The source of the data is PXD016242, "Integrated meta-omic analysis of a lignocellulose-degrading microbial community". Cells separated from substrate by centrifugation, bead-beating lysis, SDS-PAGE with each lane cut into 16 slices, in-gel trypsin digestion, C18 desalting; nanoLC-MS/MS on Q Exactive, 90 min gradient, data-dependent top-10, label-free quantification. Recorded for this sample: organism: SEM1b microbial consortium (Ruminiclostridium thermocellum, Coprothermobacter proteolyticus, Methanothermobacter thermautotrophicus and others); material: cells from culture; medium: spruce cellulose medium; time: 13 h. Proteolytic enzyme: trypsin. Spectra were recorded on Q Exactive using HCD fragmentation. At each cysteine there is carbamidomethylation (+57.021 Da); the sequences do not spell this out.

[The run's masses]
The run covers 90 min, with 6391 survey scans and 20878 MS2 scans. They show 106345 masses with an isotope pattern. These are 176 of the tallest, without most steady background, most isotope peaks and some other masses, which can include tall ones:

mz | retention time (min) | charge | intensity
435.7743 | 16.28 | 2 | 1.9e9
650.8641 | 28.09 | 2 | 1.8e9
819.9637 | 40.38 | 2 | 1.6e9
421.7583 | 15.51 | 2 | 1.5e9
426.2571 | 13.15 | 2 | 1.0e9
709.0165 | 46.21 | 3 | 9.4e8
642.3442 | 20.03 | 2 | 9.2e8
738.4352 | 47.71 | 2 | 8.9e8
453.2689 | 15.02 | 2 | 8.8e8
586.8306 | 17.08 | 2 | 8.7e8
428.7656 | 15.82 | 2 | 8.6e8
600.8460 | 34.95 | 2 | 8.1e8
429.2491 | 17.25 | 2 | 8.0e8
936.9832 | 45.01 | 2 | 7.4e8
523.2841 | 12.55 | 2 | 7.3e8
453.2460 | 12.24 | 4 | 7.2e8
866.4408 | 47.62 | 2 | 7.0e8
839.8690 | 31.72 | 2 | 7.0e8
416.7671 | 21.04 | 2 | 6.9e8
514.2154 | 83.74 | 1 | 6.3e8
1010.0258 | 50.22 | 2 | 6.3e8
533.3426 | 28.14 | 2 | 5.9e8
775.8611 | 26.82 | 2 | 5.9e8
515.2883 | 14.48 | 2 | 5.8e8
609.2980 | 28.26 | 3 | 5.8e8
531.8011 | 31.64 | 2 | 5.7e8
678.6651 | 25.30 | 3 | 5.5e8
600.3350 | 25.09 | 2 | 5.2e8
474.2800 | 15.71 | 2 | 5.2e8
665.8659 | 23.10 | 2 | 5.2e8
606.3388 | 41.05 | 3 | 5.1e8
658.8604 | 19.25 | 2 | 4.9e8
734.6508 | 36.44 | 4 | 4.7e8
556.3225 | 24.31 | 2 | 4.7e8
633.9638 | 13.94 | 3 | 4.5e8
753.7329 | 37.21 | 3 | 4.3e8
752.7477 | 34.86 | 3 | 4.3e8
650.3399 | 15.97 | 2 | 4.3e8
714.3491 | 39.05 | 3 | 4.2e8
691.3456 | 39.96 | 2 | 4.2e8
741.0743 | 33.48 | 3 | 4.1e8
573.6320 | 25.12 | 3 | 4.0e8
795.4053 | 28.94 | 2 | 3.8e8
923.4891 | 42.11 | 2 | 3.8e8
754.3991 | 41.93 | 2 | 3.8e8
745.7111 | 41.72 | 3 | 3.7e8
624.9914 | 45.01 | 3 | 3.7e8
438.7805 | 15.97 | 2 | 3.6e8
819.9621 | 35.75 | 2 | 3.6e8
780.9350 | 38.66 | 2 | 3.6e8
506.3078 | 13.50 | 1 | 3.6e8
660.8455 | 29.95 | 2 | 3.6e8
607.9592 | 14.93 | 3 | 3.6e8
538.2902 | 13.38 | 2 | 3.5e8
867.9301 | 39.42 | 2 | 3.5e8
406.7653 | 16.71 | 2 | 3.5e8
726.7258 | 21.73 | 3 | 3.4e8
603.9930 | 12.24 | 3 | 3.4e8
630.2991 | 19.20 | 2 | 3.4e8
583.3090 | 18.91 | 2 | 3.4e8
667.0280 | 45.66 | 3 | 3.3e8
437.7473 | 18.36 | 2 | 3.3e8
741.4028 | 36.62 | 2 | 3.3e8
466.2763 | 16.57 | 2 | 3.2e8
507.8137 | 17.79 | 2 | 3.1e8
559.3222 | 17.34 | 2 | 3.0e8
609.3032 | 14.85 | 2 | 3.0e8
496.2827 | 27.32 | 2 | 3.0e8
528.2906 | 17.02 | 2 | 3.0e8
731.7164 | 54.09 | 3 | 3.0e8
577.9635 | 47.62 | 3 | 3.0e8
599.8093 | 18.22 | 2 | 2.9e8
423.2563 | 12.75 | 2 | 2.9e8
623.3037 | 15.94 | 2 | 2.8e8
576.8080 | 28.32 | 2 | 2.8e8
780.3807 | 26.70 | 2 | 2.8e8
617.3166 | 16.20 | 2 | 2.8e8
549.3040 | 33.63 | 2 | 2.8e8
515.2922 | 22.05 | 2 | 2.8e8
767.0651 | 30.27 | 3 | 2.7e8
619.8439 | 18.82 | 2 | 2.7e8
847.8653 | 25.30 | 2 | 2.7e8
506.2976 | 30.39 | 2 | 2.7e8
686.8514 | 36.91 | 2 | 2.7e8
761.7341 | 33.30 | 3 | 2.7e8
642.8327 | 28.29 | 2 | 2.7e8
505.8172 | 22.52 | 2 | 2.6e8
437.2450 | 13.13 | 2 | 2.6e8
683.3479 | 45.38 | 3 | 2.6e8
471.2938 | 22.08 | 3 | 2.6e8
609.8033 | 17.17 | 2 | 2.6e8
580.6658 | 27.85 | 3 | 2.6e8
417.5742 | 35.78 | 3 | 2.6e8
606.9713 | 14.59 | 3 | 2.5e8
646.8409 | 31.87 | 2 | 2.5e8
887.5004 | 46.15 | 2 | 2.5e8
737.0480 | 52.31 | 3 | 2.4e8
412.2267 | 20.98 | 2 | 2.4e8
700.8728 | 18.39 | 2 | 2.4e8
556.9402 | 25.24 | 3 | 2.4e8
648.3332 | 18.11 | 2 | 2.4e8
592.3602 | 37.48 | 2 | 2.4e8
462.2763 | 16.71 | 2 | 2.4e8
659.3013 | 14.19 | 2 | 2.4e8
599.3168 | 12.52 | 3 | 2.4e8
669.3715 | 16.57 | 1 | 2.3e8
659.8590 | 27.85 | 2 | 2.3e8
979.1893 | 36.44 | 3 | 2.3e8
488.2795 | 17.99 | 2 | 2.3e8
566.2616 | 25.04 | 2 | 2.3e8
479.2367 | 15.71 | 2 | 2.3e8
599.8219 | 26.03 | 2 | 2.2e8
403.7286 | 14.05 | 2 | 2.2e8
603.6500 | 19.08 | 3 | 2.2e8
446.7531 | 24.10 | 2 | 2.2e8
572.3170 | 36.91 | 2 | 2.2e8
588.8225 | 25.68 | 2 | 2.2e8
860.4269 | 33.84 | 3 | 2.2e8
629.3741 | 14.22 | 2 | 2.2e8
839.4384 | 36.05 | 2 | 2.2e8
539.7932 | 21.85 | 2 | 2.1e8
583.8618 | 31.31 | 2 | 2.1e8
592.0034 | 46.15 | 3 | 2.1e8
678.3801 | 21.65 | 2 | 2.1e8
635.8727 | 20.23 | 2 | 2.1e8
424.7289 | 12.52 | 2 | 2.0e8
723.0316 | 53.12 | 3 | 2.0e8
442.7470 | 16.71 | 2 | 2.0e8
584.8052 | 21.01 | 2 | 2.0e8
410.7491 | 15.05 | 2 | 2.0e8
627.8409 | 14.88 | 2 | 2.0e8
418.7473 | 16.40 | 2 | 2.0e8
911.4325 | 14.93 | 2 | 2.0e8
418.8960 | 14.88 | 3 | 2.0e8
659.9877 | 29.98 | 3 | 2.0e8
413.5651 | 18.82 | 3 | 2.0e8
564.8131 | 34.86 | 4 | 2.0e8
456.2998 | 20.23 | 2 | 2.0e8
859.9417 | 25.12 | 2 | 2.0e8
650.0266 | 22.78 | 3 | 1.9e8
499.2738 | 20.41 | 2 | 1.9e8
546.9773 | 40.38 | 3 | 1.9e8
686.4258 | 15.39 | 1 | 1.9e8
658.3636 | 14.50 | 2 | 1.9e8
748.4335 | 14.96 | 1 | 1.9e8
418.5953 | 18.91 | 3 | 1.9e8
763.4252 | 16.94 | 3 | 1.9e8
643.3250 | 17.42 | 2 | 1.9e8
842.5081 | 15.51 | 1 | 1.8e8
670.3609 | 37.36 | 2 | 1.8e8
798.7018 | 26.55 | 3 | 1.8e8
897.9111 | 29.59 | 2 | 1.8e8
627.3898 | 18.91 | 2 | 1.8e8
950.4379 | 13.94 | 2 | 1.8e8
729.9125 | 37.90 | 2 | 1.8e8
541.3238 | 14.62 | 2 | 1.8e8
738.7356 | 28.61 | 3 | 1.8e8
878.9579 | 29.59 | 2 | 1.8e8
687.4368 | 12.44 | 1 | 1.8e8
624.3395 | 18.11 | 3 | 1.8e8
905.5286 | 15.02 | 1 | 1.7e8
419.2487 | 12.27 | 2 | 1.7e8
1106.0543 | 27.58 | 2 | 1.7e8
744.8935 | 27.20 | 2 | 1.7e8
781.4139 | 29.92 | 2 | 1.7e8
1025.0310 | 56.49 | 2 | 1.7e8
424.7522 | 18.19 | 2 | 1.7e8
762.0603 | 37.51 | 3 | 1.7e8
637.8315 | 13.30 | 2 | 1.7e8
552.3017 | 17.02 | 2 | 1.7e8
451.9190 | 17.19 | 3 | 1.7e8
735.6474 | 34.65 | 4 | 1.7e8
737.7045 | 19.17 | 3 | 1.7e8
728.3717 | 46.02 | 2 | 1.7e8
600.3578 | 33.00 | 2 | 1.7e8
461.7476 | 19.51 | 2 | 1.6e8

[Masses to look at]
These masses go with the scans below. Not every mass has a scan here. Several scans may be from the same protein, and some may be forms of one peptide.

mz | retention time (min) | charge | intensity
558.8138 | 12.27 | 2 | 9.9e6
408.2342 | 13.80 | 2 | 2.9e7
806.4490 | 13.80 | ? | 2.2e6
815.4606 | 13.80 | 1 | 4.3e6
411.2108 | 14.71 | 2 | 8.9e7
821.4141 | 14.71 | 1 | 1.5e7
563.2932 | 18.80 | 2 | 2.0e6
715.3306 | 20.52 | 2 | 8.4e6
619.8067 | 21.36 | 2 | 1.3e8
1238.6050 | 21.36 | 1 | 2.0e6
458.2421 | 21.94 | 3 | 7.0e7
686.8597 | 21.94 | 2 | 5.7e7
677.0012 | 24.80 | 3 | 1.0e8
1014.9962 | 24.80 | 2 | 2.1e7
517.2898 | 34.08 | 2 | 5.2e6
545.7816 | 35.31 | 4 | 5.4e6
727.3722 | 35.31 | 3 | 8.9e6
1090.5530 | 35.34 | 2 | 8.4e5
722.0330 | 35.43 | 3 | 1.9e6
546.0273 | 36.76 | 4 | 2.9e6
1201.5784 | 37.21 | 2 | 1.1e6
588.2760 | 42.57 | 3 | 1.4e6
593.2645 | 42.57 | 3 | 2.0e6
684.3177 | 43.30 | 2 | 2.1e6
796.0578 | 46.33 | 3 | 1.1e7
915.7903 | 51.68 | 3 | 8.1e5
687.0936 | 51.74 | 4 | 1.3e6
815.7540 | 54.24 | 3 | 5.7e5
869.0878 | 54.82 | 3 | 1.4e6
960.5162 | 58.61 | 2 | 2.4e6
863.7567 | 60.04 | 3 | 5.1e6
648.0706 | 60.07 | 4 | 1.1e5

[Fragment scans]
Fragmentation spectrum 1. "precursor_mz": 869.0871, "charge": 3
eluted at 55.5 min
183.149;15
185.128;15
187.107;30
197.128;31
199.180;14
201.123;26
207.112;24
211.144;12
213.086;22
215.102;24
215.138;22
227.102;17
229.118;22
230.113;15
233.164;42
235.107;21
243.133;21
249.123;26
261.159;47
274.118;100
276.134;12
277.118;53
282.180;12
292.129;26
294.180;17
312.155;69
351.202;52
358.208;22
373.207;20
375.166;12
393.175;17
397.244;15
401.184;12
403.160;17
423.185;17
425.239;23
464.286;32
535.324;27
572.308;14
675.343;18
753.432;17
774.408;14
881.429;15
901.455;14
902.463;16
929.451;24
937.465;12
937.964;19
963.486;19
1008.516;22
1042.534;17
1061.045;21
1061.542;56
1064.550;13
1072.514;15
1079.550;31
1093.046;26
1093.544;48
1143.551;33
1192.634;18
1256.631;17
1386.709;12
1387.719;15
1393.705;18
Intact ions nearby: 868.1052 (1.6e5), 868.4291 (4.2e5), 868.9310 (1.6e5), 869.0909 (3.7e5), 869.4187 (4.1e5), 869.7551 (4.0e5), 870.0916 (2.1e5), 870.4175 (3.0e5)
Assigned peaks: {"y2 +FK": 294.180, "y3 +G": 351.202, "y4 +L": 464.286, "y5 +A": 535.324, "y7 +AF": 753.432, "y10 +GM(ox)D": 1072.514, "y11 +A": 1143.551, "y12 +I": 1256.631, "y13 +H": 1393.705, "y17++": 937.465, "y20++ +PVD": 1093.046, "b3 +GSF": 292.129, "y10-CH4SO": 1008.516, "y11-CH4SO": 1079.550, "y12-CH4SO": 1192.634, "y14-CH4SO": 1386.709, "y20-CH4SO++": 1061.045, "b3-H2O": 274.118, "b4-H2O": 403.160, "internal PVD": 312.155, "internal PVDL": 425.239, "internal PVDLF": 572.308, "y17++ iso1": 937.964, "y20++ iso1": 1093.544, "y14-CH4SO iso1": 1387.719}
Call: GSFEPVDLFYGHIAGM(ox)DAFALGFK - high
From: Xylose isomerase (xylA2, L7VN56, Thermoclostridium stercorarium)

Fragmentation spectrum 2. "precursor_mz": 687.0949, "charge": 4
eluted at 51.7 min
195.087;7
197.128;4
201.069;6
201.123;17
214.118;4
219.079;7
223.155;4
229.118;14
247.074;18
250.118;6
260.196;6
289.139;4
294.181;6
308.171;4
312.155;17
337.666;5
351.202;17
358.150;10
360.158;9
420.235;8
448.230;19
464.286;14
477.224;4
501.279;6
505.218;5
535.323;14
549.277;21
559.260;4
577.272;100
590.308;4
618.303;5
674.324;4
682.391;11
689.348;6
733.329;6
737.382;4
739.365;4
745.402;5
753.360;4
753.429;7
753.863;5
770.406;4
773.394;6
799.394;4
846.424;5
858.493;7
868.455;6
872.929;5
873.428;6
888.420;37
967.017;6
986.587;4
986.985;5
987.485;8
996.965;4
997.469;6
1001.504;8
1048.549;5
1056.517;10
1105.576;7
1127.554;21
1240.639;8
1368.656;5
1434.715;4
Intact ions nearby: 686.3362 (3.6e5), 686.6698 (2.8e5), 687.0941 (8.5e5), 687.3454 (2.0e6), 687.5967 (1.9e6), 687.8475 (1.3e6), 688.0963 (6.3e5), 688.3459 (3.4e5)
Against scan 1, this peptide measures about 140.11 Da heavier. Shared peaks include scan 1's y2, y3, y4, y5 and y7.
Assigned peaks: {"y2 +FK": 294.181, "y3 +G": 351.202, "y4 +L": 464.286, "y5 +A": 535.323, "y6 +F": 682.391, "y7 +A": 753.429, "y8 +D": 868.455, "y10 +GM": 1056.517, "y11 +A": 1127.554, "y12 +I": 1240.639, "y13++ +H": 689.348, "y14 +G": 1434.715, "y15++ +Y": 799.394, "y16++ +F": 872.929, "y18++ +DL": 986.985, "b4": 448.230, "b5 +E": 577.272, "b5++": 289.139, "b6 +P": 674.324, "b6++": 337.666, "b7 +V": 773.394, "b8 +D": 888.420, "b9 +L": 1001.504, "b12 +FYG": 1368.656, "b13++ +H": 753.360, "b18++": 996.965, "b5-H2O": 559.260, "a4": 420.235, "a5": 549.277, "a7": 745.402, "internal GH": 195.087, "internal PV": 197.128, "internal DL-CO": 201.123, "internal MD-CO": 219.079, "internal DL": 229.118, "internal MD": 247.074, "internal GHI": 308.171, "internal PVD": 312.155, "internal YGH": 358.150, "internal FYGH": 505.218, "b13++ iso1": 753.863, "y16++ iso1": 873.428, "y18++ iso1": 987.485, "b18++ iso1": 997.469}
Call: RGSFEPVDLFYGHIAGMDAFALGFK - high
From: Xylose isomerase (xylA2, L7VN56, Thermoclostridium stercorarium)

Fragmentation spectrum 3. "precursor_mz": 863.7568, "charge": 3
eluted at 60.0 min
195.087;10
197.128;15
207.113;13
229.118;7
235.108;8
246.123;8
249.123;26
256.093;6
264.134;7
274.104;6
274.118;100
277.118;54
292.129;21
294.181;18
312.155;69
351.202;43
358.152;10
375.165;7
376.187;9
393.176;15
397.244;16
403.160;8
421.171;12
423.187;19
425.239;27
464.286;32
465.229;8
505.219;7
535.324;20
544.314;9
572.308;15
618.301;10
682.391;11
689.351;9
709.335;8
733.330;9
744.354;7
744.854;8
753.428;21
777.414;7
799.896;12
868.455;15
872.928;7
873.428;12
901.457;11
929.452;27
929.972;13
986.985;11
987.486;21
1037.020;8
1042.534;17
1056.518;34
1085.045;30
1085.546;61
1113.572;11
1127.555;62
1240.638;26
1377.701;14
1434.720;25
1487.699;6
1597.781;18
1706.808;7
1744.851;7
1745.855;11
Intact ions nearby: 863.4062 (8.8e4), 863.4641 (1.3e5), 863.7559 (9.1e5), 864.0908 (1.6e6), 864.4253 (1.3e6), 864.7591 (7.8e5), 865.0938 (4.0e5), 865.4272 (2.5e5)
Against scan 1, this peptide measures about 15.99 Da lighter. Recurring here: scan 1's b3, y2, y3, y4, y5 and y7. Shifted by that mass, divided by the ion's charge: scan 1's y10 to 1056.518, y11 to 1127.555, y12 to 1240.638, y13 to 1377.701, y20++ to 1085.045.
Assigned peaks: {"y2 +FK": 294.181, "y3 +G": 351.202, "y4 +L": 464.286, "y5 +A": 535.324, "y6 +F": 682.391, "y7 +A": 753.428, "y8 +D": 868.455, "y10 +GM": 1056.518, "y11 +A": 1127.555, "y12 +I": 1240.638, "y13 +H": 1377.701, "y13++": 689.351, "y14 +G": 1434.720, "y15 +Y": 1597.781, "y16 +F": 1744.851, "y16++": 872.928, "y18++ +DL": 986.985, "y20++ +PV": 1085.045, "b3 +GSF": 292.129, "b4 +E": 421.171, "b3-H2O": 274.118, "b4-H2O": 403.160, "a3": 264.134, "a4": 393.176, "internal GH": 195.087, "internal PV": 197.128, "internal SF-CO": 207.113, "internal DL": 229.118, "internal SF": 235.108, "internal FE-CO": 249.123, "internal FE": 277.118, "internal PVD": 312.155, "internal YGH": 358.152, "internal DLF": 376.187, "internal PVDL": 425.239, "internal FYGH": 505.219, "internal PVDLF": 572.308, "y16++ iso1": 873.428, "y18++ iso1": 987.486, "y20++ iso1": 1085.546, "y16 iso1": 1745.855}
Call: GSFEPVDLFYGHIAGMDAFALGFK - high
From: Xylose isomerase (xylA2, L7VN56, Thermoclostridium stercorarium)

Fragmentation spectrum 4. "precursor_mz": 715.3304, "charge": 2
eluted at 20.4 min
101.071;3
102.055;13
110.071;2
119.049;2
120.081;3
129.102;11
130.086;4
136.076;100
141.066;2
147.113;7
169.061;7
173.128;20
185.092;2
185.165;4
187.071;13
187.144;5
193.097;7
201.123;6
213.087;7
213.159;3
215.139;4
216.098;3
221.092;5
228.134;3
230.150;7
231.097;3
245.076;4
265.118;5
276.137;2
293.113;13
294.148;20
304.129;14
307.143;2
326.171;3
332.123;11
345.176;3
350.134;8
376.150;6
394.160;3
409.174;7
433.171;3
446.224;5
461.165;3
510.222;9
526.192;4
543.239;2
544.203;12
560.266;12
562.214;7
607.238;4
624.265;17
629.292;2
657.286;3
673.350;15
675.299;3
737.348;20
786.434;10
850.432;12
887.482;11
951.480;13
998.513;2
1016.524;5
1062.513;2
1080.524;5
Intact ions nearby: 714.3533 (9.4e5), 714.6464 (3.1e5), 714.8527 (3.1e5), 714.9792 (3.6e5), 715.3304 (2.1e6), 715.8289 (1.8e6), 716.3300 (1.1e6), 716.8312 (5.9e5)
Assigned peaks: {"y1 +K": 147.113, "y2 +M(ox)": 294.148, "y3 +D": 409.174, "y4 +T": 510.222, "y5 +N": 624.265, "y6 +L": 737.348, "y7 +L": 850.432, "y8 +T": 951.480, "y9 +E": 1080.524, "b2 +EG": 187.071, "b3 +Y": 350.134, "y1-H2O": 129.102, "y1-NH3": 130.086, "y2-CH4SO": 230.150, "y2-H2O": 276.137, "y3-CH4SO": 345.176, "y4-CH4SO": 446.224, "y5-CH4SO": 560.266, "y5-NH3": 607.238, "y6-CH4SO": 673.350, "y7-CH4SO": 786.434, "y8-CH4SO": 887.482, "y9-CH4SO": 1016.524, "y9-H2O": 1062.513, "b2-H2O": 169.061, "b3-H2O": 332.123, "b4-H2O": 461.165, "b5-H2O": 562.214, "b6-H2O": 675.299, "a1": 102.055, "internal TL-CO": 187.144, "internal GY-CO": 193.097, "internal ET-H2O": 213.087, "internal TL": 215.139, "internal NT": 216.098, "internal GY": 221.092, "internal LN": 228.134, "internal ET": 231.097, "internal YE-CO": 265.118, "internal YE": 293.113, "internal YET-H2O": 376.150, "internal YET": 394.160, "Y immonium": 136.076}
Call: EGYETLLNTDM(ox)K - high
From: Xylose isomerase (xylA2, L7VN56, Thermoclostridium stercorarium)

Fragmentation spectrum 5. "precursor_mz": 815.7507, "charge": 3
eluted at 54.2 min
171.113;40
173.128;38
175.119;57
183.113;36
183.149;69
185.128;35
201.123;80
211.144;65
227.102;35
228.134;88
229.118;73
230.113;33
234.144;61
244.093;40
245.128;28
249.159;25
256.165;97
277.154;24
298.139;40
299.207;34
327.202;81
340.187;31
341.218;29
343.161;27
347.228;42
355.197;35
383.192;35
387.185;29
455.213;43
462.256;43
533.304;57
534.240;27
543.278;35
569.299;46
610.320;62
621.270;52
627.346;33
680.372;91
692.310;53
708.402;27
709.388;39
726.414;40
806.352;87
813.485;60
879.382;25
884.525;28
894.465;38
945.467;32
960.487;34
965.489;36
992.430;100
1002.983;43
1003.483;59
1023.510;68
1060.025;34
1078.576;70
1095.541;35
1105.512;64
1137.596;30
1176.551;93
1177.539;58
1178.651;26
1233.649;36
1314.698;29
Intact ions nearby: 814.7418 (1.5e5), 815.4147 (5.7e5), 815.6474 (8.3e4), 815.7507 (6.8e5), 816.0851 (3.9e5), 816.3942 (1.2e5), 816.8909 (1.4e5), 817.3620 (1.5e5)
Assigned peaks: {"y2 +SK": 234.144, "y3 +L": 347.228, "y4 +D": 462.256, "y8": 965.489, "y9 +L": 1078.576, "y11 +HV": 1314.698, "y16++": 945.467, "y17++ +D": 1002.983, "b3 +VGV": 256.165, "b4 +A": 327.202, "a4": 299.207, "y17++ iso1": 1003.483}
Call: VGVAIDTVEDMHVLFDQIDLSK picked at isotope +1 - fairly high
From: Methylmalonyl-CoA mutase, N-domain/subunit (sbm, B5Y8Z8, Coprothermobacter proteolyticus)

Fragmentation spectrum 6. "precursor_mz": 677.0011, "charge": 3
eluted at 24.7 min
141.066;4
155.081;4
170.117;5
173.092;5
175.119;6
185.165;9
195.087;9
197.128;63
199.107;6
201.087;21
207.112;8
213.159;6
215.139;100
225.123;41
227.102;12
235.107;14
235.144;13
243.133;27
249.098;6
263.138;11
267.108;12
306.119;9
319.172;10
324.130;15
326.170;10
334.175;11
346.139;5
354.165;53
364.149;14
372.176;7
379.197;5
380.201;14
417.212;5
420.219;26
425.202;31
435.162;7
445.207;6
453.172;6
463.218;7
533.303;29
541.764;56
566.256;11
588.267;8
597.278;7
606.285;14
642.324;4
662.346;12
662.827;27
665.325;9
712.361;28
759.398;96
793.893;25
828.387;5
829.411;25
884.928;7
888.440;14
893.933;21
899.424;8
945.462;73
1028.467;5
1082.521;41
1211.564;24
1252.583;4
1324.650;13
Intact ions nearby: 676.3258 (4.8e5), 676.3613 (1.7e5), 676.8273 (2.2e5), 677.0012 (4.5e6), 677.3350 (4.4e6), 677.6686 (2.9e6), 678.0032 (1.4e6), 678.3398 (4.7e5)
Assigned peaks: {"y1 +R": 175.119, "y3 +SG": 319.172, "y4 +T": 420.219, "y5 +I": 533.303, "y6 +E": 662.346, "y7 +P": 759.398, "y7++": 380.201, "y8 +E": 888.440, "y9 +G": 945.462, "y10 +H": 1082.521, "y10++": 541.764, "y11 +E": 1211.564, "y12 +L": 1324.650, "y12++": 662.827, "y13++ +V": 712.361, "y14++ +Y": 793.893, "y15++ +A": 829.411, "y16++ +E": 893.933, "b2 +EL": 243.133, "b3 +E": 372.176, "b16++": 899.424, "y11-H2O++": 597.278, "y16-H2O++": 884.928, "b2-H2O": 225.123, "b3-H2O": 354.165, "b4-H2O": 425.202, "b5-H2O": 588.267, "b11-H2O": 1252.583, "a2": 215.139, "internal EA-CO": 173.092, "internal VL-CO": 185.165, "internal HG": 195.087, "internal EP-CO": 199.107, "internal EA": 201.087, "internal AY-CO": 207.112, "internal VL": 213.159, "internal EP": 227.102, "internal AY": 235.107, "internal YV-CO": 235.144, "internal EH-H2O": 249.098, "internal YV": 263.138, "internal EH": 267.108, "internal EHG-H2O": 306.119, "internal EHG": 324.130, "internal AYV": 334.175, "internal EAY-H2O": 346.139, "internal EAY": 364.149, "internal EHGE": 453.172, "internal EAYV": 463.218}
Call: ELEAYVLEHGEPEITSGR - high
From: Xylose isomerase (xylA2, L7VN56, Thermoclostridium stercorarium)

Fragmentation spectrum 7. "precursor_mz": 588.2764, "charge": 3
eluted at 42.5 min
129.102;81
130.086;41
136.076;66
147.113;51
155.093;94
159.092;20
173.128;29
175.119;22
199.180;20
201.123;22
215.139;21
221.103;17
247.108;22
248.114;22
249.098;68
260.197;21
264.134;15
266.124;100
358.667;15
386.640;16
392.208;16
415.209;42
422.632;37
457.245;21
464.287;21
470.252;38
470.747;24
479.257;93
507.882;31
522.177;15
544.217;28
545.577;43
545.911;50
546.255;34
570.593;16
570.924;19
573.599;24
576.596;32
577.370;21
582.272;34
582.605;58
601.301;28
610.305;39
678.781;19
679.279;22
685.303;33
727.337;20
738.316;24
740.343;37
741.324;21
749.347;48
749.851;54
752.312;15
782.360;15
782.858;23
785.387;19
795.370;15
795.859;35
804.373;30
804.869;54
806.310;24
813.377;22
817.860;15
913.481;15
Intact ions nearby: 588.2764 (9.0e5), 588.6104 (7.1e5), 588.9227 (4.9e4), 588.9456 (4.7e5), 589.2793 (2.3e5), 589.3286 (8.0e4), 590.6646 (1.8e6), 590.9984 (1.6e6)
Assigned peaks: {"y1 +K": 147.113, "y2 +L": 260.197, "y4 +GF": 464.287, "y5 +I": 577.370, "y11++": 610.305, "y13++ +YD": 749.347, "y14++ +Q": 813.377, "b2 +HQ": 266.124, "b4 +YD": 544.217, "b6++ +FD(ca)": 422.632, "b12++": 678.781, "b13++ +F": 752.312, "y1-H2O": 129.102, "y1-NH3": 130.086, "y11-H2O++": 601.301, "y13-H2O++": 740.343, "y14-H2O++": 804.373, "y14-NH3++": 804.869, "b2-H2O": 248.114, "b2-NH3": 249.098, "parent-H2O+++": 582.272, "parent-NH3+++": 582.605, "internal TV-CO": 173.128, "internal TV": 201.123, "Y immonium": 136.076, "b12++ iso1": 679.279, "y13++ iso1": 749.851}
Call: HQYDFDAATVIGFLK + a calcium ion in place of two protons (+37.947 Da) (site open) - fairly high
From: Xylose isomerase (xylA2, L7VN56, Thermoclostridium stercorarium)

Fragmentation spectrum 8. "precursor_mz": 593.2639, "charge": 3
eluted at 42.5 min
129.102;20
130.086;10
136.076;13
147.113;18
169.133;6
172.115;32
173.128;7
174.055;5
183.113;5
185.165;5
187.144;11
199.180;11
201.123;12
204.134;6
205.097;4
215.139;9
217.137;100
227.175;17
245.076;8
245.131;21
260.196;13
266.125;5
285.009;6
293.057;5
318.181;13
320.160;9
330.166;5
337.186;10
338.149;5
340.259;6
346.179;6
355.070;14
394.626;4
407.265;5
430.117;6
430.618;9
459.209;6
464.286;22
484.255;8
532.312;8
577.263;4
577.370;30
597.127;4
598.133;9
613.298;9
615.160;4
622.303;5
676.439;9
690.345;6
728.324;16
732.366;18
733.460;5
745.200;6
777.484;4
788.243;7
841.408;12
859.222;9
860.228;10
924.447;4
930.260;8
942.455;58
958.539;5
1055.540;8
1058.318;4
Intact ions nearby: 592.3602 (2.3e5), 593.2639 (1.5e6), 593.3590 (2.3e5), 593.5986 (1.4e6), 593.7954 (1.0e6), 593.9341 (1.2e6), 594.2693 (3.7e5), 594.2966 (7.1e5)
Against scan 7, the neutral mass is about 14.96 Da heavier. The peaks in common include that scan's b2, y1, y2, y4 and y5. Moved by the same mass, divided by the ion's charge: that scan's b6++ to 430.117.
Assigned peaks: {"y1 +K": 147.113, "y2 +L": 260.196, "y3 +F": 407.265, "y3++": 204.134, "y4 +G": 464.286, "y5 +I": 577.370, "y6 +V": 676.439, "y7 +T": 777.484, "b2 +HQ": 266.125, "b4 +YD(fe)": 597.127, "b6 +FD": 859.222, "b6++": 430.117, "b7 +A": 930.260, "y1-H2O": 129.102, "y1-NH3": 130.086, "internal IGF": 318.181, "Y immonium": 136.076}
Call: HQYDFDAATVIGFLK with an iron(III) ion in place of three protons (+52.911 Da) (unlocalised) - fairly high
From: Xylose isomerase (xylA2, L7VN56, Thermoclostridium stercorarium)

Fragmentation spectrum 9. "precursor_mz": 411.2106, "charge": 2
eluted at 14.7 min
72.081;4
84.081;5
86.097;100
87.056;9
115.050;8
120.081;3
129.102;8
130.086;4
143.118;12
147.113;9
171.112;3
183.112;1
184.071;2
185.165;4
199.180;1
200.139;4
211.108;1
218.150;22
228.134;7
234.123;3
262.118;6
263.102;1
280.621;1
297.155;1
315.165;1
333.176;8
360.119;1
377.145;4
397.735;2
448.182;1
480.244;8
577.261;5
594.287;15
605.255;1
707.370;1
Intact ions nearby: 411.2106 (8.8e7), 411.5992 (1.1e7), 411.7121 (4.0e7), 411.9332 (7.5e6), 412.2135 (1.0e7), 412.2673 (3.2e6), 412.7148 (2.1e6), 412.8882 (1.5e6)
Assigned peaks: {"y1 +K": 147.113, "y2 +A": 218.150, "y3 +D": 333.176, "y4 +F": 480.244, "y5 +N": 594.287, "y6 +L": 707.370, "b2 +GG": 115.050, "b3 +L": 228.134, "y1-H2O": 129.102, "y1-NH3": 130.086, "y3-H2O": 315.165, "y5-NH3": 577.261, "a2": 87.056, "a3": 200.139, "internal GL-CO": 143.118, "internal GL": 171.112, "internal NF-CO": 234.123, "internal NF": 262.118, "internal FD": 263.102, "internal NFD": 377.145, "internal NFDA": 448.182, "K-NH3 immonium": 84.081, "L/I immonium": 86.097, "F immonium": 120.081}
Call: GGLNFDAK - high
From: Xylose isomerase (xylA2, L7VN56, Thermoclostridium stercorarium)

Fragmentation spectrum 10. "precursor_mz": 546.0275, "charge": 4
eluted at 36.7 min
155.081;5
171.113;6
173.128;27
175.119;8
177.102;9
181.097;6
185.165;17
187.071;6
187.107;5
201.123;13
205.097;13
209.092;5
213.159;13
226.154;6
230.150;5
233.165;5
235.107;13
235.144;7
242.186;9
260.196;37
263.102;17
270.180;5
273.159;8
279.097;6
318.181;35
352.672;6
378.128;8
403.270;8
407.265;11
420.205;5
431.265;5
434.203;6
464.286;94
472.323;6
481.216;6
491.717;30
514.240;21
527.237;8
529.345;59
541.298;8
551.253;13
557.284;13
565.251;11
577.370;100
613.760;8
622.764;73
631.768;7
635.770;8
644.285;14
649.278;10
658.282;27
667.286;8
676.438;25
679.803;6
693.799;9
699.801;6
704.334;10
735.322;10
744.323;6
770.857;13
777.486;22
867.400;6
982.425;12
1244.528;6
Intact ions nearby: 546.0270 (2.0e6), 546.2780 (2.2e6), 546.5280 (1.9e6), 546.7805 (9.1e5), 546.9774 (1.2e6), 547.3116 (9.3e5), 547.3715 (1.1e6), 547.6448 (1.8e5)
Relative to scan 8, this peptide measures about 403.31 Da heavier. The peaks in common include scan 8's y2, y3, y4, y5, y6 and y7. Moved by the same mass, divided by the ion's charge: scan 8's b6++ to 631.768 (b10++ here).
Assigned peaks: {"y2 +LK": 260.196, "y3 +F": 407.265, "y4 +G": 464.286, "y5 +I": 577.370, "y6 +V": 676.438, "y7 +T": 777.486, "b10++": 631.768, "b11++ +A": 667.286, "y2-H2O": 242.186, "b2-H2O": 209.092, "b6-H2O": 704.334, "b6-H2O++": 352.672, "b7-H2O": 867.400, "b7-H2O++": 434.203, "b8-H2O": 982.425, "b8-H2O++": 491.717, "b9-H2O++": 565.251, "b10-H2O": 1244.528, "b10-H2O++": 622.764, "b11-H2O++": 658.282, "b12-H2O++": 693.799, "b13-H2O++": 744.323, "internal IG": 171.113, "internal TV-CO": 173.128, "internal GF-CO": 177.102, "internal VI-CO": 185.165, "internal DA": 187.071, "internal TV": 201.123, "internal GF": 205.097, "internal VI": 213.159, "internal TK": 230.150, "internal DF-CO": 235.107, "internal DF": 263.102, "internal VIG": 270.180, "internal YD": 279.097, "internal IGF": 318.181, "internal DFD": 378.128, "internal IGFL": 431.265}
Call: EPTKHQ(deam)YDFDAATVIGFLK - fairly high
From: Xylose isomerase (xylA2, L7VN56, Thermoclostridium stercorarium)

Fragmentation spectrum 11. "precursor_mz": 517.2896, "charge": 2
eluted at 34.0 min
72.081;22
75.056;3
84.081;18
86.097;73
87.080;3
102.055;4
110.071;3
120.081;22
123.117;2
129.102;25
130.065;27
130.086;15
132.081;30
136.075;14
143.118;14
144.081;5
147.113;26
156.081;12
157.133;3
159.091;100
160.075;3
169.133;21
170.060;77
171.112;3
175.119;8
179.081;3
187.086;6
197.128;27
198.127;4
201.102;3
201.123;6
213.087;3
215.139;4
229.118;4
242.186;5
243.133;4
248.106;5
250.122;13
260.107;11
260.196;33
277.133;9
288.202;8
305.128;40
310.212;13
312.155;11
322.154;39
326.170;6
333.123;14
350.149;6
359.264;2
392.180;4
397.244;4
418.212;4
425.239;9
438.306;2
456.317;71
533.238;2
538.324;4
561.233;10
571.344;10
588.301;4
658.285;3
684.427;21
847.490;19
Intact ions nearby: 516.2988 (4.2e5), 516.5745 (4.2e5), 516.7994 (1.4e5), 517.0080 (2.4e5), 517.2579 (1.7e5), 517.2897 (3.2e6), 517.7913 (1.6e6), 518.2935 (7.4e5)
Assigned peaks: {"y1 +K": 147.113, "y2 +L": 260.196, "y3 +V": 359.264, "y4 +P": 456.317, "y5 +D": 571.344, "y6 +L": 684.427, "y7 +Y": 847.490, "b2 +WY": 350.149, "y1-H2O": 129.102, "y1-NH3": 130.086, "y2-H2O": 242.186, "y4-H2O": 438.306, "a2": 322.154, "internal PV-CO": 169.133, "internal PV": 197.128, "internal LD-CO": 201.123, "internal DP": 213.087, "internal LD": 229.118, "internal PVL": 310.212, "internal DPV": 312.155, "internal LDP": 326.170, "internal YLD": 392.180, "internal LDPV": 425.239, "V immonium": 72.081, "K-NH3 immonium": 84.081, "L/I immonium": 86.097, "Y immonium": 136.075, "W immonium": 159.091}
Call: WYLDPVLK - high
From: Beta-glucosidase A (bglA, P26208, Acetivibrio thermocellus)

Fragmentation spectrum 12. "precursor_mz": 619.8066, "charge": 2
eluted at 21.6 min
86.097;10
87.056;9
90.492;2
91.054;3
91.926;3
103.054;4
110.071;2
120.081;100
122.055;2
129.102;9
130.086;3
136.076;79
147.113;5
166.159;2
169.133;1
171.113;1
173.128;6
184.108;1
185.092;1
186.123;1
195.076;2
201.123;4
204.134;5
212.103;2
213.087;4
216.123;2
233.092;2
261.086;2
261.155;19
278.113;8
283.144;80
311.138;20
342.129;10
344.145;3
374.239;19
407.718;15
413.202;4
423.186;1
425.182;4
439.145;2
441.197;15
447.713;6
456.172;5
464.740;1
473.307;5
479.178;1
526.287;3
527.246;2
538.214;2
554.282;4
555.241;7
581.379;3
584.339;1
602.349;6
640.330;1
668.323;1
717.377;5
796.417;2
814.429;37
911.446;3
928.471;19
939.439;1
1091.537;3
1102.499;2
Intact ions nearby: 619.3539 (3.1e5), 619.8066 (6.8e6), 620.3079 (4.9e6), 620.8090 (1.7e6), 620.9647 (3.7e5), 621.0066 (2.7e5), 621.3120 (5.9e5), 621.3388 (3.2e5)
Assigned peaks: {"y1 +K": 147.113, "y2 +G": 204.134, "y3 +G": 261.155, "y4 +I": 374.239, "y5 +V": 473.307, "y6 +E": 602.349, "y7 +D": 717.377, "y8 +P": 814.429, "y8++": 407.718, "y9 +N": 928.471, "y9++": 464.740, "y10 +Y": 1091.537, "b2 +FY": 311.138, "b3 +N": 425.182, "y1-H2O": 129.102, "y1-NH3": 130.086, "y2-H2O": 186.123, "y6-H2O": 584.339, "y8-H2O": 796.417, "y9-NH3": 911.446, "a2": 283.144, "internal IG": 171.113, "internal NP-CO": 184.108, "internal PD-CO": 185.092, "internal NP": 212.103, "internal PD": 213.087, "internal YN": 278.113, "internal PDE": 342.129, "internal DEV": 344.145, "internal PDEV": 441.197, "internal NPDE": 456.172, "internal PDEVI": 554.282, "L/I immonium": 86.097, "N immonium": 87.056, "F immonium": 120.081, "Y immonium": 136.076}
Call: FYNPDEVIGGK - high
From: Xylose isomerase (xylA2, L7VN56, Thermoclostridium stercorarium)

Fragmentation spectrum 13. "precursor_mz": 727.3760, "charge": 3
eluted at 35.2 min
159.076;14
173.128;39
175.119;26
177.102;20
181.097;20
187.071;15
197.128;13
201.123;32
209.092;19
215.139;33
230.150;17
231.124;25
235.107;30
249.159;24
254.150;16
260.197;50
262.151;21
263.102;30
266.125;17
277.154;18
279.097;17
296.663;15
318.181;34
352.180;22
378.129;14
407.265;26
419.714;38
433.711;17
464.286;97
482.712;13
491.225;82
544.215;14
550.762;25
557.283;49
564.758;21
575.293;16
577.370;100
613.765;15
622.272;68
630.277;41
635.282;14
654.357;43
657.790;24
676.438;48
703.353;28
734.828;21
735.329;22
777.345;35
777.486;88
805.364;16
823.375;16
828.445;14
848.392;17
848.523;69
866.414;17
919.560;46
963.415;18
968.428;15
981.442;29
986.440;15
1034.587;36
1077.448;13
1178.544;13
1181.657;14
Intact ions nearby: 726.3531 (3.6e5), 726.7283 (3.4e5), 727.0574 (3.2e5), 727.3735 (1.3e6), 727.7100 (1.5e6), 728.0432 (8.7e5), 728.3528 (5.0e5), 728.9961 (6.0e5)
Relative to scan 10, the neutral mass is about 0.97 Da lighter. Recurring here: that scan's y2, y3, y4, y5, y6 and y7.
Assigned peaks: {"y2 +LK": 260.197, "y3 +F": 407.265, "y4 +G": 464.286, "y5 +I": 577.370, "y6 +V": 676.438, "y7 +T": 777.486, "y8 +A": 848.523, "y9 +A": 919.560, "y10 +D": 1034.587, "y11 +F": 1181.657, "b2-H2O": 209.092, "b5-H2O": 575.293, "b6-H2O": 703.353, "b6-H2O++": 352.180, "b7-H2O": 866.414, "b7-H2O++": 433.711, "b8-H2O": 981.442, "b8-H2O++": 491.225, "b9-H2O++": 564.758, "b10-H2O++": 622.272, "b11-H2O++": 657.790, "internal DA-CO": 159.076, "internal TV-CO": 173.128, "internal DA": 187.071, "internal TV": 201.123, "internal TK": 230.150, "internal DF-CO": 235.107, "internal DF": 263.102, "internal HQ": 266.125, "internal YD": 279.097, "internal IGF": 318.181, "internal DFD": 378.129, "internal HQYD": 544.215, "internal KHQY": 557.283}
Call: EPTKHQYDFDAATVIGFLK - high
From: Xylose isomerase (xylA2, L7VN56, Thermoclostridium stercorarium)

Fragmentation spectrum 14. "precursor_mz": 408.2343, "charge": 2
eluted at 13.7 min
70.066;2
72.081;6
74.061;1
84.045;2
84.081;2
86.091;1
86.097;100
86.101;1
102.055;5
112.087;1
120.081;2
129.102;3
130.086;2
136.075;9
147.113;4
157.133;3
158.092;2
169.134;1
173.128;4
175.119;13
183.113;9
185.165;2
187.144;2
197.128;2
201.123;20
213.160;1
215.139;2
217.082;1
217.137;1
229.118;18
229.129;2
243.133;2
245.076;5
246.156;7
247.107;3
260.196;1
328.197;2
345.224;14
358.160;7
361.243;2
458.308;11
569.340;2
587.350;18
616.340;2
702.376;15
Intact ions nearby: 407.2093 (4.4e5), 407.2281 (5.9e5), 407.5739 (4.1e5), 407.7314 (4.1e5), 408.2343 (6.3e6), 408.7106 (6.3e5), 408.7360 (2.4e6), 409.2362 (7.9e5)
Assigned peaks: {"y1 +R": 175.119, "y2 +A": 246.156, "y3 +V": 345.224, "y4 +I": 458.308, "y5 +E": 587.350, "y6 +D": 702.376, "b2 +LD": 229.118, "b3 +E": 358.160, "y1-NH3": 158.092, "y2-NH3": 229.129, "y3-NH3": 328.197, "y5-H2O": 569.340, "a2": 201.123, "internal IV-CO": 185.165, "internal IV": 213.160, "internal EI-CO": 215.139, "internal DE-CO": 217.082, "internal EI": 243.133, "internal DE": 245.076, "V immonium": 72.081, "E-H2O immonium": 84.045, "L/I immonium": 86.097, "E immonium": 102.055, "R-NH3 immonium": 112.087}
Call: LDEIVAR - high
From: Xylose isomerase (xylA2, L7VN56, Thermoclostridium stercorarium)

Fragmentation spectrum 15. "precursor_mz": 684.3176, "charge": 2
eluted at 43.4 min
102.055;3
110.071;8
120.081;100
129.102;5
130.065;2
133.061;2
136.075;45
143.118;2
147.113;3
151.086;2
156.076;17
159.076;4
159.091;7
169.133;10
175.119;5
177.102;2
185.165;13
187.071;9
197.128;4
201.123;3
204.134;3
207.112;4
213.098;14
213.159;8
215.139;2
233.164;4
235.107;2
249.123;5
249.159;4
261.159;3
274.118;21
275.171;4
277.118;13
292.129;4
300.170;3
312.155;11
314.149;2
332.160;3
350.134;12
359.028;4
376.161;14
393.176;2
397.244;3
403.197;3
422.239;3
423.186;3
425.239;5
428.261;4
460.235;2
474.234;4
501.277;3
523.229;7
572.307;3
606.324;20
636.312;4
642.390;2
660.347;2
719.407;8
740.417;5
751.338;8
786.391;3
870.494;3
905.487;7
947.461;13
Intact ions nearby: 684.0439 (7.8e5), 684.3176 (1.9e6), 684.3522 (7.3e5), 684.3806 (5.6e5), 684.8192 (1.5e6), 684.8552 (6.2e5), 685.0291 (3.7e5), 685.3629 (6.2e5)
Compared with scan 3, the neutral mass is about 1221.63 Da lighter. The peaks in common include that scan's b3. Moved by the same mass, divided by the ion's charge: scan 3's y13 to 156.076 (y1 here), y14 to 213.098 (y2 here), y15 to 376.161 (y3 here), y16 to 523.229 (y4 here), y20++ to 474.234 (y8++ here).
Assigned peaks: {"y1 +H": 156.076, "y2 +G": 213.098, "y3 +Y": 376.161, "y4 +F": 523.229, "y5 +L": 636.312, "y6 +D": 751.338, "y8 +PV": 947.461, "y8++": 474.234, "b3 +GSF": 292.129, "b3-H2O": 274.118, "internal PV-CO": 169.133, "internal PV": 197.128, "internal SF-CO": 207.112, "internal LF-CO": 233.164, "internal SF": 235.107, "internal FE-CO": 249.123, "internal LF": 261.159, "internal FE": 277.118, "internal PVD": 312.155, "internal PVDL": 425.239, "internal PVDLF": 572.307, "E immonium": 102.055, "H immonium": 110.071, "F immonium": 120.081, "Y immonium": 136.075}
Call: GSFEPVDLFYGH - high
From: Xylose isomerase (xylA2, L7VN56, Thermoclostridium stercorarium)

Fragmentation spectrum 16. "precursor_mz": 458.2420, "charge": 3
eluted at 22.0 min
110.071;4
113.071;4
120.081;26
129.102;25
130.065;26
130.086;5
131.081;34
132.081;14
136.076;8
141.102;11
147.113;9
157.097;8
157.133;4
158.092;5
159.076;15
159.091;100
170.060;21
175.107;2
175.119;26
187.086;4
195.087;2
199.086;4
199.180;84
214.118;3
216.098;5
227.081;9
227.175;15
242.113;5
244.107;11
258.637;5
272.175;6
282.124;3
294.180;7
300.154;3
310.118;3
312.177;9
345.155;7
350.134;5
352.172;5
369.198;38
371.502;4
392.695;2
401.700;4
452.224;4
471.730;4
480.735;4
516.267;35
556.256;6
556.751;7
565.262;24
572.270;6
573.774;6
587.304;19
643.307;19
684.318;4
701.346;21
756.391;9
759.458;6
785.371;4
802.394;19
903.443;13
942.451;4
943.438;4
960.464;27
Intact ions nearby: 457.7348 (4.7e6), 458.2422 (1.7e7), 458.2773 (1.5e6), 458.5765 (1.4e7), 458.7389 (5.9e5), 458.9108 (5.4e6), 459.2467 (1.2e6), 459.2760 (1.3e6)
Assigned peaks: {"y1 +R": 175.119, "y2 +H": 312.177, "y3 +G": 369.198, "y4 +F": 516.267, "y4++": 258.637, "y5 +A": 587.304, "y6 +N": 701.346, "y7 +T": 802.394, "y7++": 401.700, "y8 +T": 903.443, "y8++": 452.224, "y9 +G": 960.464, "y9++": 480.735, "y10++ +W": 573.774, "b2 +LL": 227.175, "y1-NH3": 158.092, "y3-NH3": 352.172, "y6-NH3": 684.318, "y7-NH3": 785.371, "y7-H2O++": 392.695, "y9-H2O": 942.451, "y9-NH3": 943.438, "y9-H2O++": 471.730, "y10-NH3++": 565.262, "a2": 199.180, "internal GT-CO": 131.081, "internal GT": 159.076, "internal GH": 195.087, "internal TN": 216.098, "internal WG": 244.107, "internal WGT": 345.155, "H immonium": 110.071, "F immonium": 120.081, "W immonium": 159.091}
Call: LLWGTTNAFGHR - high
From: Xylose isomerase (xylA2, L7VN56, Thermoclostridium stercorarium)

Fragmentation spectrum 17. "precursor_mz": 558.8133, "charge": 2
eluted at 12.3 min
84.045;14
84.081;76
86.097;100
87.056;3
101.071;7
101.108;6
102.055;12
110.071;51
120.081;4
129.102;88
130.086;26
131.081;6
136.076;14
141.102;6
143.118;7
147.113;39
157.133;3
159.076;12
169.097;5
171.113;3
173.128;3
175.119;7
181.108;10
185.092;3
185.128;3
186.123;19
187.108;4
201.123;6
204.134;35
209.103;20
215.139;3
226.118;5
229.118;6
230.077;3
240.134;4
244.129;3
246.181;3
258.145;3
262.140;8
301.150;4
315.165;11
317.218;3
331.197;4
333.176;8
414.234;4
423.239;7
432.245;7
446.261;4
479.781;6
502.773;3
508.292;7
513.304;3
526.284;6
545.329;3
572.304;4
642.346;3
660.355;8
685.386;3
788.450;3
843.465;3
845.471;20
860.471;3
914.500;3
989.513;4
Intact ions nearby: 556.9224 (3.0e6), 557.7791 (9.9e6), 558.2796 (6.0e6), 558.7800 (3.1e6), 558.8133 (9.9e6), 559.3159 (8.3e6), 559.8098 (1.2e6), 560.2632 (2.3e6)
Assigned peaks: {"y1 +K": 147.113, "y2 +G": 204.134, "y3 +E": 333.176, "y4 +V": 432.245, "y5 +I": 545.329, "y6 +D": 660.355, "y7 +K": 788.450, "y8 +G": 845.471, "y8++": 423.239, "y9++ +I": 479.781, "y10++ +G": 508.292, "b2 +TG": 159.076, "b6": 572.304, "b7 +I": 685.386, "y1-H2O": 129.102, "y1-NH3": 130.086, "y2-H2O": 186.123, "y2-NH3": 187.108, "y3-H2O": 315.165, "y4-H2O": 414.234, "y6-H2O": 642.346, "a2": 131.081, "internal GI-CO": 143.118, "internal GI": 171.113, "internal DI-CO": 201.123, "internal DI": 229.118, "internal KD": 244.129, "internal GKD": 301.150, "E-H2O immonium": 84.045, "K-NH3 immonium": 84.081, "L/I immonium": 86.097, "K immonium": 101.108, "E immonium": 102.055}
Call: TGIGKDIVEGK - fairly high
From: Xylose isomerase (xylA2, L7VN56, Thermoclostridium stercorarium)

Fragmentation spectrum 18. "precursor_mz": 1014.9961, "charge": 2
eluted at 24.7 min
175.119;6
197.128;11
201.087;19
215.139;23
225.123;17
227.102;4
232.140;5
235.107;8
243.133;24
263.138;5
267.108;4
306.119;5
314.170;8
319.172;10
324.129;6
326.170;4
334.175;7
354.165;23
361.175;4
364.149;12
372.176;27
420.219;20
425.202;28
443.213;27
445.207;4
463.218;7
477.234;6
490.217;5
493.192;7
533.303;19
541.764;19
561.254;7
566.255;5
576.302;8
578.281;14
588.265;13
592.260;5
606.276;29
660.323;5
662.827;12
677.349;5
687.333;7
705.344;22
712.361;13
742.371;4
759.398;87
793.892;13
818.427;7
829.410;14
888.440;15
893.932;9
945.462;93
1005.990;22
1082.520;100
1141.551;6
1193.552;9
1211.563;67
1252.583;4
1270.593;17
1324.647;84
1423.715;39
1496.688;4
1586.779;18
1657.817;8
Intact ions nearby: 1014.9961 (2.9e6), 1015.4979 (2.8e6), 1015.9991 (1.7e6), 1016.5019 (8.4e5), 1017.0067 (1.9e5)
Same neutral mass as scan 6, at another charge and at about the same time. The peaks in common include scan 6's y10++, y11, y12, y12++, y13++, y14++, y15++ and y16++.
Assigned peaks: {"y1 +R": 175.119, "y2 +G": 232.140, "y3 +S": 319.172, "y4 +T": 420.219, "y5 +I": 533.303, "y7 +PE": 759.398, "y8 +E": 888.440, "y9 +G": 945.462, "y10 +H": 1082.520, "y10++": 541.764, "y11 +E": 1211.563, "y12 +L": 1324.647, "y12++": 662.827, "y13 +V": 1423.715, "y13++": 712.361, "y14 +Y": 1586.779, "y14++": 793.892, "y15 +A": 1657.817, "y15++": 829.410, "y16++ +E": 893.932, "b2 +EL": 243.133, "b3 +E": 372.176, "b4 +A": 443.213, "b5 +Y": 606.276, "b6 +V": 705.344, "b7 +L": 818.427, "b10 +EHG": 1141.551, "b11 +E": 1270.593, "b13 +PE": 1496.688, "y7-NH3": 742.371, "y11-H2O": 1193.552, "b2-H2O": 225.123, "b3-H2O": 354.165, "b4-H2O": 425.202, "b5-H2O": 588.265, "b6-H2O": 687.333, "b11-H2O": 1252.583, "a2": 215.139, "a5": 578.281, "a6": 677.349, "parent-H2O++": 1005.990, "internal EA": 201.087, "internal EP": 227.102, "internal AY": 235.107, "internal YV": 263.138, "internal EH": 267.108, "internal EHG-H2O": 306.119, "internal LEA": 314.170, "internal EHG": 324.129, "internal AYV": 334.175, "internal EAY": 364.149, "internal EAYV": 463.218, "internal LEAY": 477.234}
Call: ELEAYVLEHGEPEITSGR - high
From: Xylose isomerase (xylA2, L7VN56, Thermoclostridium stercorarium)

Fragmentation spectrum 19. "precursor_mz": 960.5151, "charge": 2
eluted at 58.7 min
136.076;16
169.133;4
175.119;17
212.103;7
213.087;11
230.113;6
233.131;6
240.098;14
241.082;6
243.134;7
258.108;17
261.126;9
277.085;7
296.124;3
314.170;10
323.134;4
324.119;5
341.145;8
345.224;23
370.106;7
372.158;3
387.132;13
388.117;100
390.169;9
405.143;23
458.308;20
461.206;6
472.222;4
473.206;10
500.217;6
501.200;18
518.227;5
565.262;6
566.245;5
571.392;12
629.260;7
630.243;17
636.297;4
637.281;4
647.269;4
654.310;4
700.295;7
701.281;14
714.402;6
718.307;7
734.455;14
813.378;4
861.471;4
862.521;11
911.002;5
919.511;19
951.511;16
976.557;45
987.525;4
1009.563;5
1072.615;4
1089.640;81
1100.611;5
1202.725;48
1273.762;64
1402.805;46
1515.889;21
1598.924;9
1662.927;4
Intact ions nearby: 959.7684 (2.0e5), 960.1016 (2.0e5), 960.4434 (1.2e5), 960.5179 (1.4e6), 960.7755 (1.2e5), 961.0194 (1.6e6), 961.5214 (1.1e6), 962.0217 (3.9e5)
Assigned peaks: nothing assigned
Call: unassigned

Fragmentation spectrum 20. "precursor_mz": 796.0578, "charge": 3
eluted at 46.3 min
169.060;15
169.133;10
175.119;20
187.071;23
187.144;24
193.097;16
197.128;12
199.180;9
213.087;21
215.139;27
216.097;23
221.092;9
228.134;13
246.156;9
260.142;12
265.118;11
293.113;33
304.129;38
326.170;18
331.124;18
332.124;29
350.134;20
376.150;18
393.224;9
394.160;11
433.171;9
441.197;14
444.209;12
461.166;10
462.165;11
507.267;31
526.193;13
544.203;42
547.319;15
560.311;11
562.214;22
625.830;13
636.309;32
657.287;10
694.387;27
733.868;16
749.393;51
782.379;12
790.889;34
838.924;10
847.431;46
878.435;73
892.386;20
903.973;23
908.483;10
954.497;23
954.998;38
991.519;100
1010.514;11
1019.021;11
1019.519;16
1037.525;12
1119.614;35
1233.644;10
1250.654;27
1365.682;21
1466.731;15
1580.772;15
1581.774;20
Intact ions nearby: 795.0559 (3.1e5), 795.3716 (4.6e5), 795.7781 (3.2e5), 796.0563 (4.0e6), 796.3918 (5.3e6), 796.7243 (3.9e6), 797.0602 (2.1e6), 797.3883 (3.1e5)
Assigned peaks: nothing assigned
Call: not identified

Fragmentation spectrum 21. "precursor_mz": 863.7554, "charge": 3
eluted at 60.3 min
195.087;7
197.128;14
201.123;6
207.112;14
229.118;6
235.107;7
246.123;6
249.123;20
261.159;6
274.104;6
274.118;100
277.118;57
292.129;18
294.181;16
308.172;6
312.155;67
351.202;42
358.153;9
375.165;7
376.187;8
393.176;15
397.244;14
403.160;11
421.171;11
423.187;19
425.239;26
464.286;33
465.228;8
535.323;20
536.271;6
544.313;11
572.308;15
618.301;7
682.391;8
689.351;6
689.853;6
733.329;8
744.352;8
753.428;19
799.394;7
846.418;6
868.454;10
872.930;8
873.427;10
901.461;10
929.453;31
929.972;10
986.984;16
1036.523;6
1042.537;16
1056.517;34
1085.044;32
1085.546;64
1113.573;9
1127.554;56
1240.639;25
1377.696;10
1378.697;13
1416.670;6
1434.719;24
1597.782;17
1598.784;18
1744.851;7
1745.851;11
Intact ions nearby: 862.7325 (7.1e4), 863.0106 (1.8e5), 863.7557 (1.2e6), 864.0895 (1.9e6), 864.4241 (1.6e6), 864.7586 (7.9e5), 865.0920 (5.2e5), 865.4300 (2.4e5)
Same precursor as scan 3 and at about the same time. Shared peaks include scan 3's y13, y13++, y14, y15, y16, y16++, y18++ and y20++.
Assigned peaks: {"y2 +FK": 294.181, "y3 +G": 351.202, "y4 +L": 464.286, "y5 +A": 535.323, "y6 +F": 682.391, "y7 +A": 753.428, "y8 +D": 868.454, "y10 +GM": 1056.517, "y11 +A": 1127.554, "y12 +I": 1240.639, "y13 +H": 1377.696, "y13++": 689.351, "y14 +G": 1434.719, "y15 +Y": 1597.782, "y15++": 799.394, "y16 +F": 1744.851, "y16++": 872.930, "y18++ +DL": 986.984, "y19++ +V": 1036.523, "y20++ +P": 1085.044, "b3 +GSF": 292.129, "b4 +E": 421.171, "b3-H2O": 274.118, "b4-H2O": 403.160, "a4": 393.176, "internal GH": 195.087, "internal PV": 197.128, "internal DL-CO": 201.123, "internal SF-CO": 207.112, "internal DL": 229.118, "internal SF": 235.107, "internal FE-CO": 249.123, "internal LF": 261.159, "internal FE": 277.118, "internal GHI": 308.172, "internal PVD": 312.155, "internal YGH": 358.153, "internal DLF": 376.187, "internal PVDL": 425.239, "internal PVDLF": 572.308, "y13++ iso1": 689.853, "y16++ iso1": 873.427, "y20++ iso1": 1085.546, "y13 iso1": 1378.697, "y15 iso1": 1598.784, "y16 iso1": 1745.851}
Call: GSFEPVDLFYGHIAGMDAFALGFK - high
From: Xylose isomerase (xylA2, L7VN56, Thermoclostridium stercorarium)

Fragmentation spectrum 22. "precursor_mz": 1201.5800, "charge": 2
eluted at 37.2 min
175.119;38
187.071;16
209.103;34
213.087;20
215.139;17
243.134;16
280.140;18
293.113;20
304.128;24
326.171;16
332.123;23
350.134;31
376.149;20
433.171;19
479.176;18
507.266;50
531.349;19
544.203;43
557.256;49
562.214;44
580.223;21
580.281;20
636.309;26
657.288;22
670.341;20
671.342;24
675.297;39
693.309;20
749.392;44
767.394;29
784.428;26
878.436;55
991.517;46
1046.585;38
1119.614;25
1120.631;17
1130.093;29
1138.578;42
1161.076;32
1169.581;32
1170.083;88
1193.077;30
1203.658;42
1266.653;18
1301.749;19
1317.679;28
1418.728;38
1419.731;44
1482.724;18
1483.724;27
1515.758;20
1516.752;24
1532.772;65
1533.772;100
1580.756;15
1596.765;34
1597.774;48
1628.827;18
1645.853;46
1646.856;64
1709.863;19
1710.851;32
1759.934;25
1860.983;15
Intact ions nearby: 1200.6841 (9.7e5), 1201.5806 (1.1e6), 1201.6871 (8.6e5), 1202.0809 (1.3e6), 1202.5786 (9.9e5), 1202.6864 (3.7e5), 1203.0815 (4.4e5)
Assigned peaks: nothing assigned
Call: unidentified

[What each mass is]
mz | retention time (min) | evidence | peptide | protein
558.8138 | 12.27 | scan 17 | TGIGKDIVEGK | xylA2
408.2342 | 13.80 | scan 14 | LDEIVAR | xylA2
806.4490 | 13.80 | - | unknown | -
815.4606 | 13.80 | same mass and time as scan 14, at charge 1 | LDEIVAR | xylA2
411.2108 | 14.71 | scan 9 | GGLNFDAK | xylA2
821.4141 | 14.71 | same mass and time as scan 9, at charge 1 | GGLNFDAK | xylA2
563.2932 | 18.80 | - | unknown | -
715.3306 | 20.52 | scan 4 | EGYETLLNTDM(ox)K | xylA2
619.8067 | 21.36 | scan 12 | FYNPDEVIGGK | xylA2
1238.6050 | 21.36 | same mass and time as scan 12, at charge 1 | FYNPDEVIGGK | xylA2
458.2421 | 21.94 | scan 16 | LLWGTTNAFGHR | xylA2
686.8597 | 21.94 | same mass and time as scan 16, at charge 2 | LLWGTTNAFGHR | xylA2
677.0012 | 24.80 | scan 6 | ELEAYVLEHGEPEITSGR | xylA2
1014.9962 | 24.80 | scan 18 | ELEAYVLEHGEPEITSGR | xylA2
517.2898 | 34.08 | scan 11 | WYLDPVLK | bglA
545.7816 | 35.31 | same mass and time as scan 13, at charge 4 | EPTKHQYDFDAATVIGFLK | xylA2
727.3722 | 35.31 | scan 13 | EPTKHQYDFDAATVIGFLK | xylA2
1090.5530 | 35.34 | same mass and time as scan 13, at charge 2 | EPTKHQYDFDAATVIGFLK | xylA2
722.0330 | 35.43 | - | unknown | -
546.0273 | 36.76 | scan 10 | EPTKHQ(deam)YDFDAATVIGFLK | xylA2
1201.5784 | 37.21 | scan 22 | unknown | -
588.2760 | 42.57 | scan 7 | HQYDFDAATVIGFLK, carrying a calcium ion in place of two protons (+37.947 Da) at an undetermined site | xylA2
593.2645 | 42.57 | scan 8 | HQYDFDAATVIGFLK + an iron(III) ion in place of three protons (+52.911 Da) (site open) | xylA2
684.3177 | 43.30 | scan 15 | GSFEPVDLFYGH | xylA2
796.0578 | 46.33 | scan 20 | unknown | -
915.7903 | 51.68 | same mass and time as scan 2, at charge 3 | RGSFEPVDLFYGHIAGMDAFALGFK | xylA2
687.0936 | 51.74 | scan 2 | RGSFEPVDLFYGHIAGMDAFALGFK | xylA2
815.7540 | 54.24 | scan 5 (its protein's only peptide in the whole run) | VGVAIDTVEDMHVLFDQIDLSK picked at isotope +1 | sbm (rests on one peptide)
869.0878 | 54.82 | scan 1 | GSFEPVDLFYGHIAGM(ox)DAFALGFK | xylA2
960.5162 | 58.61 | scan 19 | unknown | -
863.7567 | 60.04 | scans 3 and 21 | GSFEPVDLFYGHIAGMDAFALGFK | xylA2
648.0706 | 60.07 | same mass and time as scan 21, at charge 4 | GSFEPVDLFYGHIAGMDAFALGFK | xylA2

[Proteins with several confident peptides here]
- Scans 1, 2, 3, 4, 6, 7, 8, 9, 10, 12, 13, 14, 15, 16, 17, 18 and 21: 12 peptides of Xylose isomerase (xylA2, L7VN56, Thermoclostridium stercorarium). These scans cover residues 26-36, 120-126, 138-149, 193-204, 238-256, 335-342, 345-369, 393-403 and 408-425 of its 441 residues.